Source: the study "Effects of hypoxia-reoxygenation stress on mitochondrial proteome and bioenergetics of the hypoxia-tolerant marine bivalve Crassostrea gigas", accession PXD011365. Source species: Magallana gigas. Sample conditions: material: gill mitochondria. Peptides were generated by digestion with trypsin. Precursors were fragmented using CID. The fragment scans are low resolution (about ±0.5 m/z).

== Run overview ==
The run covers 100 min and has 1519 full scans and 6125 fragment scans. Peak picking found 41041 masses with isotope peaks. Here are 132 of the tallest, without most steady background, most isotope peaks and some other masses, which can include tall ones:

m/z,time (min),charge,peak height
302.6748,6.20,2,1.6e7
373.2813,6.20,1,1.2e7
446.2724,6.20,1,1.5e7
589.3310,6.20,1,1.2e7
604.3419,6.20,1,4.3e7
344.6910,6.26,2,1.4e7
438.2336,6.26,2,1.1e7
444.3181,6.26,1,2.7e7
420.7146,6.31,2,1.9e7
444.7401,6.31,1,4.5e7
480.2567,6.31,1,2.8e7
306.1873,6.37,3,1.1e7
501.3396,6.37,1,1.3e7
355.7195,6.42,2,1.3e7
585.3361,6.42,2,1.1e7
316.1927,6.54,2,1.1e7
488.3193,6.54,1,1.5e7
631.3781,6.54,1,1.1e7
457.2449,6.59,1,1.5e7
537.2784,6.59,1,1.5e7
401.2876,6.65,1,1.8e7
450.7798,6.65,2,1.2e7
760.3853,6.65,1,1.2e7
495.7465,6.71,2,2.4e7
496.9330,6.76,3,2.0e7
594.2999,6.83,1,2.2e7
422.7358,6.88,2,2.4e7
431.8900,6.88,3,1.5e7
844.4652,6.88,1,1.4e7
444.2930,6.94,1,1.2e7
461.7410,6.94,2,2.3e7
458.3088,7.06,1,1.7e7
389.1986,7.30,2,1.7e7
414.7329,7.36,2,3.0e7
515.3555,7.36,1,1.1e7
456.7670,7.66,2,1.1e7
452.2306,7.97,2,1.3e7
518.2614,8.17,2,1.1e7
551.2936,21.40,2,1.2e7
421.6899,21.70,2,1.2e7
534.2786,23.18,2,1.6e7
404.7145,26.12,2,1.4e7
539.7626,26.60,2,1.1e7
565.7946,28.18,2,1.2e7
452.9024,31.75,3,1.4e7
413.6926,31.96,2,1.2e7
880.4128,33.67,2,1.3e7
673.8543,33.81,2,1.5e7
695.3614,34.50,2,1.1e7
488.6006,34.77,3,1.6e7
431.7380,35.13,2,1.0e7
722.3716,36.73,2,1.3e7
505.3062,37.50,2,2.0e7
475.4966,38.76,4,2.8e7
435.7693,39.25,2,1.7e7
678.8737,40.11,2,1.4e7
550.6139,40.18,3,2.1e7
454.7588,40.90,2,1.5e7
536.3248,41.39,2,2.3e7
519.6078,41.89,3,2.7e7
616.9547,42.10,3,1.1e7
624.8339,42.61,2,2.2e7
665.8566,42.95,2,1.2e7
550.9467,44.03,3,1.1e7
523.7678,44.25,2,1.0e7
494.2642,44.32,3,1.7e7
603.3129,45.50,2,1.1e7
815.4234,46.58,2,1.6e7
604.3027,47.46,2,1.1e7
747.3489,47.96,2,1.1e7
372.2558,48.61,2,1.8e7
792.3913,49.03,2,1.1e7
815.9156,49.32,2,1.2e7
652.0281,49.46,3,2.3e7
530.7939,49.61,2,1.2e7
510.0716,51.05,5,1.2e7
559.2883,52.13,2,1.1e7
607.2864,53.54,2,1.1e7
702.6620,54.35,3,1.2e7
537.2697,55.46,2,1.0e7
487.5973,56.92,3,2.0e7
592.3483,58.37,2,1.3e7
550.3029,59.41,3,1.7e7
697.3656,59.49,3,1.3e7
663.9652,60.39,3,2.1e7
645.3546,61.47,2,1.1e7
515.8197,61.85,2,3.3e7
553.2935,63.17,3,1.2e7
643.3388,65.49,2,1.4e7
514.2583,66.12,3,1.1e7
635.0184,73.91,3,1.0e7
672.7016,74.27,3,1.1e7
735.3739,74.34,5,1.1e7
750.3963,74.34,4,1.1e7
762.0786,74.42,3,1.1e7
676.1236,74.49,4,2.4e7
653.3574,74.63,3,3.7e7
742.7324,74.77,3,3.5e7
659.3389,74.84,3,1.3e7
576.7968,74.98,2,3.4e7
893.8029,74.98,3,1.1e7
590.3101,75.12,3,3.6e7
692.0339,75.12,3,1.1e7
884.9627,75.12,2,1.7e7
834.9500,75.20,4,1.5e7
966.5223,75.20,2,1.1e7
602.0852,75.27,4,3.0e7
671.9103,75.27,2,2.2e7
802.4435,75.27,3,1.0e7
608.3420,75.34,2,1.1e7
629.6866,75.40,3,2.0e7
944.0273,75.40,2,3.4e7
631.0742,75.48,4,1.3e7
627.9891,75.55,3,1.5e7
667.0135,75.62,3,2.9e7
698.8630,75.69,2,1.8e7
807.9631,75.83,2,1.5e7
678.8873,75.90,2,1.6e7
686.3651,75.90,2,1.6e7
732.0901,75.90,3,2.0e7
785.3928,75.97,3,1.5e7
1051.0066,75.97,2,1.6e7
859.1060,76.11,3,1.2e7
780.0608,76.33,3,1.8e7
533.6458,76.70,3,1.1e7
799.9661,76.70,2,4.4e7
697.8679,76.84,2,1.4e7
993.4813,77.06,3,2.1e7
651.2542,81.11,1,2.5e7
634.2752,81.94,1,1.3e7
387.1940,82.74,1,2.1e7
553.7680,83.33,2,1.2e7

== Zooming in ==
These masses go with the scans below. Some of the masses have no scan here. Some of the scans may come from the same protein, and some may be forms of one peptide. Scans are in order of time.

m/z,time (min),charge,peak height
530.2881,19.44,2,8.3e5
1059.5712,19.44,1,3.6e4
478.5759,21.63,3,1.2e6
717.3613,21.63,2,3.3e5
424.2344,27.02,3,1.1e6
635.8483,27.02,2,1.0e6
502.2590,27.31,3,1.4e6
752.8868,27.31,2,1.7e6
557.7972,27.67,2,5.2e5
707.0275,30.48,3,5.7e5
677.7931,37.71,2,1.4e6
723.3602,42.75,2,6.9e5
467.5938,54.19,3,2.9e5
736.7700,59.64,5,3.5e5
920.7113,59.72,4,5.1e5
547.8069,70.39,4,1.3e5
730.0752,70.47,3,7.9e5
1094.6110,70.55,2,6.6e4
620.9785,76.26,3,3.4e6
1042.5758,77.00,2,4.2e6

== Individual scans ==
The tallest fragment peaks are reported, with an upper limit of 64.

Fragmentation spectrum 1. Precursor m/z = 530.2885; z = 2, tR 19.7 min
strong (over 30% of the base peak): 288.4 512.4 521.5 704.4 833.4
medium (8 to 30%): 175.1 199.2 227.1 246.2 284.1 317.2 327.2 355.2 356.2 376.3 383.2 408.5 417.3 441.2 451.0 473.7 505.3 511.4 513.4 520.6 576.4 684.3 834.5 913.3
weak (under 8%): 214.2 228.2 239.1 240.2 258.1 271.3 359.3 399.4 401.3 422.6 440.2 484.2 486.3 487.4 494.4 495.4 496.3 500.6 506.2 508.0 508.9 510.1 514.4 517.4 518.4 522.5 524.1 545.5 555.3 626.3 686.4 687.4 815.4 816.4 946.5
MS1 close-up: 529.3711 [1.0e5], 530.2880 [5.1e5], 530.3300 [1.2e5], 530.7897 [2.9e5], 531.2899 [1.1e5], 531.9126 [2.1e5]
Peak labels: y3 (376.3), y4 (505.3), y5 (576.4), y6 (704.4), y7 (833.4), y7^2 (417.3), y8 (946.5), y8^2 (473.7), b2 (227.1), b3 (356.2), b4 (484.2), b5 (555.3), b6 (684.3), y2-17 (258.1), y6-18 (686.4), y7-18 (815.4), a2 (199.2), p-18^2 (521.5), y4 iso1 (506.2), y7 iso1 (834.5)
First choice: LLEQAETQK (confidence 99%)
From: Ribosome-binding protein 1 (CGI_10004563, K1PHS4, Magallana gigas)

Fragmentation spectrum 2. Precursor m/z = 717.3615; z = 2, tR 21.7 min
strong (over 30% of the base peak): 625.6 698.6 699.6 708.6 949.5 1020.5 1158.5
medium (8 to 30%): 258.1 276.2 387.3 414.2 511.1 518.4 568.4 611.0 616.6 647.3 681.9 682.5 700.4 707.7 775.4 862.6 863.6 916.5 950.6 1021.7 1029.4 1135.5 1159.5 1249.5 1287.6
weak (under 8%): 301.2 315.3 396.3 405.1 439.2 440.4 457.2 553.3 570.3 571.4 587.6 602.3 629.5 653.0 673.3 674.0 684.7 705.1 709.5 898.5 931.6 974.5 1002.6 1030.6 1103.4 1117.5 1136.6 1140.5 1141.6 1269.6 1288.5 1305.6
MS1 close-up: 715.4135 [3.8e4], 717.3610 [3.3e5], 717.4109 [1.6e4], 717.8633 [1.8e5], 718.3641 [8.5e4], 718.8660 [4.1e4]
Peak labels: y2 (276.2), y3 (405.1), y4 (518.4), y5 (647.3), y6 (775.4), y7 (862.6), y8 (949.5), y9 (1020.5), y9^2 (511.1), y10 (1135.5), y10^2 (568.4), y11 (1249.5), y11^2 (625.6), y12^2 (681.9), b4 (414.2), b9 (916.5), b10 (1029.4), b11 (1158.5), b12 (1287.6), y2-18 (258.1), y3-18 (387.3), y8-18 (931.6), y9-18 (1002.6), y10-18 (1117.5), b4-18 (396.3), b9-18 (898.5), b11-18 (1140.5), b11-17 (1141.6), b12-18 (1269.6), a5 (457.2), p-18^2 (708.6), y7 iso1 (863.6), y8 iso1 (950.6), y9 iso1 (1021.7), b10 iso1 (1030.6), y10 iso1 (1136.6), b11 iso1 (1159.5), b12 iso1 (1288.5)
First choice: ALNDASSKELEEK (confidence 99%)
From: Ribosome-binding protein 1 (CGI_10004563, K1PHS4, Magallana gigas)

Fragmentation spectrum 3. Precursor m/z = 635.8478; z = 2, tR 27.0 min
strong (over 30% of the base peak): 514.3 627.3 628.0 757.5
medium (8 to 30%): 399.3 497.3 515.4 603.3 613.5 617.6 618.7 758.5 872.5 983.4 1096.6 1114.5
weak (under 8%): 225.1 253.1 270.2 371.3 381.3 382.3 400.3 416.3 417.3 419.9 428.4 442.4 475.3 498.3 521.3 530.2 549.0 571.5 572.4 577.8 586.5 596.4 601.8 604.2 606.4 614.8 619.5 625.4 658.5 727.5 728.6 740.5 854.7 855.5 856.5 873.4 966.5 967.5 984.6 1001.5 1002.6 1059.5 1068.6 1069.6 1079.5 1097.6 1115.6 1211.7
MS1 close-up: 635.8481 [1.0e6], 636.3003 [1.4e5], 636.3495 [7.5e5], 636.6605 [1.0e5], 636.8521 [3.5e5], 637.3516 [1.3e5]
Peak labels: y3 (416.3), y5 (658.5), y6 (757.5), y7 (872.5), y8 (1001.5), y9 (1114.5), b3 (399.3), b4 (514.3), b5 (613.5), b6 (727.5), b8 (983.4), b9 (1096.6), y6-17 (740.5), b2-17 (253.1), b3-18 (381.3), b3-17 (382.3), b4-17 (497.3), b5-17 (596.4), b8-17 (966.5), b9-17 (1079.5), a3 (371.3), a9 (1068.6), p-18^2 (627.3), b3 iso1 (400.3), b4-17 iso1 (498.3), b4 iso1 (515.4), b6 iso1 (728.6), y6 iso1 (758.5), y7 iso1 (873.4), b8-17 iso1 (967.5), y8 iso1 (1002.6), y9 iso1 (1115.6)
First choice: RLEDVNQQLR (confidence 99%)
From: Ribosome-binding protein 1 (CGI_10004563, K1PHS4, Magallana gigas)

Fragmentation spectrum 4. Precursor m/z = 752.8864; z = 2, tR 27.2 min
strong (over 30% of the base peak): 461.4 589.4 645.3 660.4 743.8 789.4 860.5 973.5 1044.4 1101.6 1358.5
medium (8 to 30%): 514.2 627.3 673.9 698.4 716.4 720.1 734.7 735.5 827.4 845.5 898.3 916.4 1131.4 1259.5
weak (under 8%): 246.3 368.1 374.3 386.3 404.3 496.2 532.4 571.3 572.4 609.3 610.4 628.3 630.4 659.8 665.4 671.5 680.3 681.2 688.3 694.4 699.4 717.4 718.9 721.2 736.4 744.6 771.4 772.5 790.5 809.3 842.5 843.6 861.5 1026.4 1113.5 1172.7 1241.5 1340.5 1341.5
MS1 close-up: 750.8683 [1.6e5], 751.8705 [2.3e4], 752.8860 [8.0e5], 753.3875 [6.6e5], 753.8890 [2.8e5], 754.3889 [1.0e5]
Peak labels: y3 (374.3), y4 (461.4), y5 (589.4), y6 (660.4), y7 (789.4), y8 (860.5), y9 (973.5), y10 (1101.6), y11 (1172.7), y13^2 (673.9), b5 (404.3), b6 (532.4), b7 (645.3), b8 (716.4), b9 (845.5), b10 (916.4), b11 (1044.4), b12 (1131.4), b14 (1358.5), y5-18 (571.3), y5-17 (572.4), y7-18 (771.4), y8-18 (842.5), b6-18 (514.2), b7-18 (627.3), b8-18 (698.4), b9-18 (827.4), b10-18 (898.3), b11-18 (1026.4), b12-18 (1113.5), b14-18 (1340.5), a8 (688.3), b13 or y12 (1259.5), p-18^2 (743.8), b8 iso1 (717.4), y7 iso1 (790.5), y8 iso1 (861.5)
First choice: SASSAQIAEAQSQVK (confidence 99%)
From: Ribosome-binding protein 1 (CGI_10004563, K1PHS4, Magallana gigas)

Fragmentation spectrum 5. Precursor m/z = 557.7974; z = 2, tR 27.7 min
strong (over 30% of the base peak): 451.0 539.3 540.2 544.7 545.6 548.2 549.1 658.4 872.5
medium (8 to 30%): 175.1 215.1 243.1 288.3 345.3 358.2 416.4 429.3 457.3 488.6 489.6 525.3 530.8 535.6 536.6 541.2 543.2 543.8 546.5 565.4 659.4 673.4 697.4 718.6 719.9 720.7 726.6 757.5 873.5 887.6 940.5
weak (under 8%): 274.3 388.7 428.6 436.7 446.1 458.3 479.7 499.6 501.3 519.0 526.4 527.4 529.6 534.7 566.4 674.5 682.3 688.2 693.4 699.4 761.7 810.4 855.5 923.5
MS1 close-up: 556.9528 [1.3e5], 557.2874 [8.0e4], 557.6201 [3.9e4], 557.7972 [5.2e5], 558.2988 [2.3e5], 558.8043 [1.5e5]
Compared with scan 3, the neutral mass is about 156.10 Da lighter. The peaks in common include scan 3's y3, y5, y6 and y7. Moved by the same mass: scan 3's b3 to 243.1 (b2 here), b4 to 358.2 (b3 here), b5 to 457.3 (b4 here), b9 to 940.5 (b8 here).
Peak labels: y1 (175.1), y2 (288.3), y3 (416.4), y5 (658.4), y6 (757.5), y7 (872.5), y7^2 (436.7), y8^2 (501.3), b2 (243.1), b3 (358.2), b4 (457.3), b6 (699.4), b8 (940.5), y7-17 (855.5), b6-17 (682.3), b7-17 (810.4), b8-17 (923.5), a2 (215.1), a4 (429.3), p-18^2 (549.1), y5 iso1 (659.4), y7 iso1 (873.5)
First choice: LEDVNQQLR (confidence 99%)
From: Ribosome-binding protein 1 (CGI_10004563, K1PHS4, Magallana gigas)

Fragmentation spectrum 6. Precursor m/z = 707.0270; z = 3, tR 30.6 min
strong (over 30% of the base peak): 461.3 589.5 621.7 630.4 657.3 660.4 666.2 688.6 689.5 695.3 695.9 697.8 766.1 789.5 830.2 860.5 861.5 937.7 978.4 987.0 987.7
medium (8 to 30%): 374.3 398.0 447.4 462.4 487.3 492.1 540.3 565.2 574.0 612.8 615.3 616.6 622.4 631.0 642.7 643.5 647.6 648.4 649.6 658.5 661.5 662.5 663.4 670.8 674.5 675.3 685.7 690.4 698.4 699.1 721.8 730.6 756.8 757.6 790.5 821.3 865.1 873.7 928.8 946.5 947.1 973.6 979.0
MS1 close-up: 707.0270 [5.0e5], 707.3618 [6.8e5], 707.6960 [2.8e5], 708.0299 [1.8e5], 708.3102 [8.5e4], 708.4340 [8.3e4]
Relative to scan 4, this peptide measures about 614.30 Da heavier. Recurring here: that scan's y3, y4, y5, y6, y7 and y9.
Peak labels: y3 (374.3), y4 (461.3), y5 (589.5), y6 (660.4), y7 (789.5), y9 (973.6), y19^2 (946.5), b6 (615.3), b12^2 (574.0), b14^2 (666.2), b15^2 (730.6), b16^2 (766.1), b17^2 (830.2), b18^2 (873.7), b19^2 (937.7), b20^2 (987.0), b5 or y9^2 (487.3), y12^2 or b13^2 (630.4), y8 or b9 (860.5), y4 iso1 (462.4), y6 iso1 (661.5), y7 iso1 (790.5)
First choice: QVGDSKSASSAQIAEAQSQVK (confidence 99%)
From: Ribosome-binding protein 1 (CGI_10004563, K1PHS4, Magallana gigas)

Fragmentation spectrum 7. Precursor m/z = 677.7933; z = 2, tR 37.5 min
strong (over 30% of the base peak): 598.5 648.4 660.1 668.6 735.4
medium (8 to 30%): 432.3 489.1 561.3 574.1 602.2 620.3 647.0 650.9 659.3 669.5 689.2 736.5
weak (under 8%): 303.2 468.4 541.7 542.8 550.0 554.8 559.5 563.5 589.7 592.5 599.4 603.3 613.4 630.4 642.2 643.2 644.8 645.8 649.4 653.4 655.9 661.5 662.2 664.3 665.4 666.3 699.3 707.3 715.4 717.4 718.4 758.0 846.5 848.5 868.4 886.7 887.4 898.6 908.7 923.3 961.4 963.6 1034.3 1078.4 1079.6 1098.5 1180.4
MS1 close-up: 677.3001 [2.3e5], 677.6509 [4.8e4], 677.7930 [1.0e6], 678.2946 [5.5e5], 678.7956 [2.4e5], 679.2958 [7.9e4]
Peak labels: y2 (303.2), y3 (432.3), y4 (561.3), y5 (648.4), y6 (735.4), y7 (848.5), y8 (963.6), y10^2 (613.4), b5 (620.3), b6 (707.3), b8 (923.3), b10 (1180.4), y5-18 (630.4), y6-18 (717.4), y6-17 (718.4), b4-18 (489.1), b5-18 (602.2), b6-18 (689.2), p-18^2 (668.6), b5-18 iso1 (603.3), y5 iso1 (649.4), y6 iso1 (736.5)
First choice: EFDDLSSEEQR (confidence 99%)
From: Calcium-transporting ATPase (CGI_10022016, K1QA13, Magallana gigas)

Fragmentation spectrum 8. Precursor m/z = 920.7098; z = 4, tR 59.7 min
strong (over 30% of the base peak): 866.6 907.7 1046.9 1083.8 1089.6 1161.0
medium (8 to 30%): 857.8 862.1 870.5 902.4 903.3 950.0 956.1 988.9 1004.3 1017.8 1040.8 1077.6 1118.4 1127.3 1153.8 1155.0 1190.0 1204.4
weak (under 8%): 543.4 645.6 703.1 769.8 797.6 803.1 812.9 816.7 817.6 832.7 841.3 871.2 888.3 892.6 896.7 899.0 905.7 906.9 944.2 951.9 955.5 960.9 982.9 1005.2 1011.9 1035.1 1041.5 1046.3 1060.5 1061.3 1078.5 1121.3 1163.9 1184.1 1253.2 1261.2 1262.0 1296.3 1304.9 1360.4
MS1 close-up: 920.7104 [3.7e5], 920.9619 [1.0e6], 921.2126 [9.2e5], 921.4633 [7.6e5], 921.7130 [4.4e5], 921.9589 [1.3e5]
Peak labels: y17^2 (1004.3), y18^2 (1060.5), y19^2 (1118.4), y20^2 (1153.8), y21^2 (1204.4), y22^2 (1261.2), y23^2 (1304.9), y23^3 (870.5), y26^3 (988.9), y27^3 (1017.8), y28^3 (1046.9), y29^3 (1089.6), y30^3 (1127.3), y31^3 (1161.0), y32^3 (1190.0), b5 (543.4)
First choice: ISTLQSSVQQSNTADLSQQMQDVQSQLDSEKKK (confidence 99%)
From: Ribosome-binding protein 1 (CGI_10004563, K1PHS4, Magallana gigas)

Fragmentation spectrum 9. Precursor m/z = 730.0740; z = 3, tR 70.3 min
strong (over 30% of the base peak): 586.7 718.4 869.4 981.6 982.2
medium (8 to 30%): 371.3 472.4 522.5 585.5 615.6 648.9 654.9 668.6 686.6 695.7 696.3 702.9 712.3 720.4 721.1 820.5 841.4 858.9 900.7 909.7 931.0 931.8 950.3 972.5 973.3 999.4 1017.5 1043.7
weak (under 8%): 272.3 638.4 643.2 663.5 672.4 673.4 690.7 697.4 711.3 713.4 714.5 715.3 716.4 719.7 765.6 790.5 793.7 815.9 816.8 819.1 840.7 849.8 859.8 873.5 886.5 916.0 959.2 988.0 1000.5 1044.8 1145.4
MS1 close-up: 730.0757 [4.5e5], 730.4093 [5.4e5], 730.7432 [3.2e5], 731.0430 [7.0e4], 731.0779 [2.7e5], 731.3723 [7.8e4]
Peak labels: y2 (272.3), y3 (371.3), y4 (472.4), y5 (585.5), y9 (1043.7), y9^2 (522.5), y10^2 (586.7), y11^2 (643.2), y14^2 (815.9), y15^2 (873.5), y16^2 (931.0), y17^2 (981.6), y17^3 (654.9), b9 (1017.5), b12^2 (672.4), b15^2 (858.9), b16^2 (909.7), b17^2 (959.2), y6-18 (714.5), b8-18 (886.5), b16-18^2 (900.7), y9 iso1 (1044.8)
First choice: LLTDDM(ox)QALKPTLFITVPR (confidence 99%)
From: Long-chain-fatty-acid--CoA ligase (A0A8W8LNN9, Magallana gigas)

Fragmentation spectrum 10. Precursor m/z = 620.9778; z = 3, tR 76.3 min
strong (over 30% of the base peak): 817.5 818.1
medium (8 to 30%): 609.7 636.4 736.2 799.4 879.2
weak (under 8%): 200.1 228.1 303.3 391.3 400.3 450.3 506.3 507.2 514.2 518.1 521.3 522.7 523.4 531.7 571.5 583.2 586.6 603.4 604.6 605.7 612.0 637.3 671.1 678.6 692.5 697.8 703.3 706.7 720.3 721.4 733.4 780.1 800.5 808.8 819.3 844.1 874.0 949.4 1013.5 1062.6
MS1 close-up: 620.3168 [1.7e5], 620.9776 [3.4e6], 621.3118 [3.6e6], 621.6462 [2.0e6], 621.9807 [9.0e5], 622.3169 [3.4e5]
Peak labels: y3 (450.3), y4 (521.3), y5 (636.4), y6 (799.4), y6^2 (400.3), y9^2 (571.5), y11^2 (678.6), y12^2 (736.2), y13^2 (817.5), b2 (228.1), b3 (391.3), b4 (506.3), b6 (720.3), b9 (1062.6), b9^2 (531.7), b11^2 (671.1), b14^2 (844.1), y10-18^2 (612.0), y5 iso1 (637.3), b6 iso1 (721.4), y6 iso1 (800.5)
First choice: NLYDDVKTLYDAFQR (confidence 99%)
From: Long-chain-fatty-acid--CoA ligase (A0A8W8LNN9, Magallana gigas)

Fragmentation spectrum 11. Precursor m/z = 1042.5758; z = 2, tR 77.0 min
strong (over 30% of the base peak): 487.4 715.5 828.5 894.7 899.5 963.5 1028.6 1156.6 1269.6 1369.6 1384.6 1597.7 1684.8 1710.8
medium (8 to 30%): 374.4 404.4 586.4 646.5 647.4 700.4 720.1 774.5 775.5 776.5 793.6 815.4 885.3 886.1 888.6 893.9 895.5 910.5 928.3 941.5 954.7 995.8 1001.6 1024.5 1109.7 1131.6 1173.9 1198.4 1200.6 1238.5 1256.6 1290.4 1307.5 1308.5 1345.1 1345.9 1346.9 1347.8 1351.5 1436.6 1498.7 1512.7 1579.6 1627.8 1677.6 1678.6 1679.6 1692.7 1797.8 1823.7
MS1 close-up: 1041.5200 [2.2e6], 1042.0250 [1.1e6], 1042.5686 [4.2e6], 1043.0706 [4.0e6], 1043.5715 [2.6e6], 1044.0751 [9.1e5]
Peak labels: y3 (374.4), y4 (487.4), y5 (586.4), y6 (715.5), y7 (828.5), y8 (941.5), y9 (1028.6), y10 (1156.6), y11 (1269.6), y12 (1384.6), y13 (1512.7), y14 (1627.8), y15 (1684.8), y16 (1797.8), y16^2 (899.5), y17^2 (963.5), b7 (700.4), b8 (815.4), b9 (928.3), b12 (1256.6), b13 (1369.6), b14 (1498.7), b15 (1597.7), b16 (1710.8), b17 (1823.7), b9-18 (910.5), b12-18 (1238.5), b13-18 (1351.5), b15-18 (1579.6), b16-18 (1692.7)
First choice: SAQLGDQDIQSLIEVLLNK (confidence 90%)
From: Ribosome-binding protein 1 (CGI_10004563, K1PHS4, Magallana gigas)

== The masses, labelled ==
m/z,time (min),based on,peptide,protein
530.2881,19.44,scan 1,LLEQAETQK,Ribosome-binding protein 1 (K1PHS4)
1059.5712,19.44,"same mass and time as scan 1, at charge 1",LLEQAETQK,Ribosome-binding protein 1 (K1PHS4)
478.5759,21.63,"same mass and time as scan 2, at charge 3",ALNDASSKELEEK,Ribosome-binding protein 1 (K1PHS4)
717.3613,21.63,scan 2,ALNDASSKELEEK,Ribosome-binding protein 1 (K1PHS4)
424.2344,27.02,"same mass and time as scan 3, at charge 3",RLEDVNQQLR,Ribosome-binding protein 1 (K1PHS4)
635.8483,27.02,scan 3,RLEDVNQQLR,Ribosome-binding protein 1 (K1PHS4)
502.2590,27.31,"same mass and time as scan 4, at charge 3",SASSAQIAEAQSQVK,Ribosome-binding protein 1 (K1PHS4)
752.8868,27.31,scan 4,SASSAQIAEAQSQVK,Ribosome-binding protein 1 (K1PHS4)
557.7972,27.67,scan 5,LEDVNQQLR,Ribosome-binding protein 1 (K1PHS4)
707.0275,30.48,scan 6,QVGDSKSASSAQIAEAQSQVK,Ribosome-binding protein 1 (K1PHS4)
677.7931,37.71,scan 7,EFDDLSSEEQR,Calcium-transporting ATPase (K1QA13)
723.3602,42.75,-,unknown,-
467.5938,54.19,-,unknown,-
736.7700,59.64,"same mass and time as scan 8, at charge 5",ISTLQSSVQQSNTADLSQQMQDVQSQLDSEKKK,Ribosome-binding protein 1 (K1PHS4)
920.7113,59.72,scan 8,ISTLQSSVQQSNTADLSQQMQDVQSQLDSEKKK,Ribosome-binding protein 1 (K1PHS4)
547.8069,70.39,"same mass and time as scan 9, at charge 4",LLTDDM(ox)QALKPTLFITVPR,Long-chain-fatty-acid--CoA ligase (A0A8W8LNN9)
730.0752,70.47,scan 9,LLTDDM(ox)QALKPTLFITVPR,Long-chain-fatty-acid--CoA ligase (A0A8W8LNN9)
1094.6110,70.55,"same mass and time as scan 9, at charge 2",LLTDDM(ox)QALKPTLFITVPR,Long-chain-fatty-acid--CoA ligase (A0A8W8LNN9)
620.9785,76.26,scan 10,NLYDDVKTLYDAFQR,Long-chain-fatty-acid--CoA ligase (A0A8W8LNN9)
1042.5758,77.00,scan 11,SAQLGDQDIQSLIEVLLNK,Ribosome-binding protein 1 (K1PHS4)

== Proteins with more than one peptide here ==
- Scans 1, 2, 3, 4, 5, 6, 8 and 11: 8 peptides of Ribosome-binding protein 1 (CGI_10004563, K1PHS4, Magallana gigas). These scans cover residues 223-241, 446-455, 488-500, 618-626, 767-787 and 951-983 of its 1058 residues.
- Scans 9 and 10: 2 peptides of Long-chain-fatty-acid--CoA ligase (A0A8W8LNN9, Magallana gigas). These scans cover residues 69-83 and 334-352 of its 683 residues.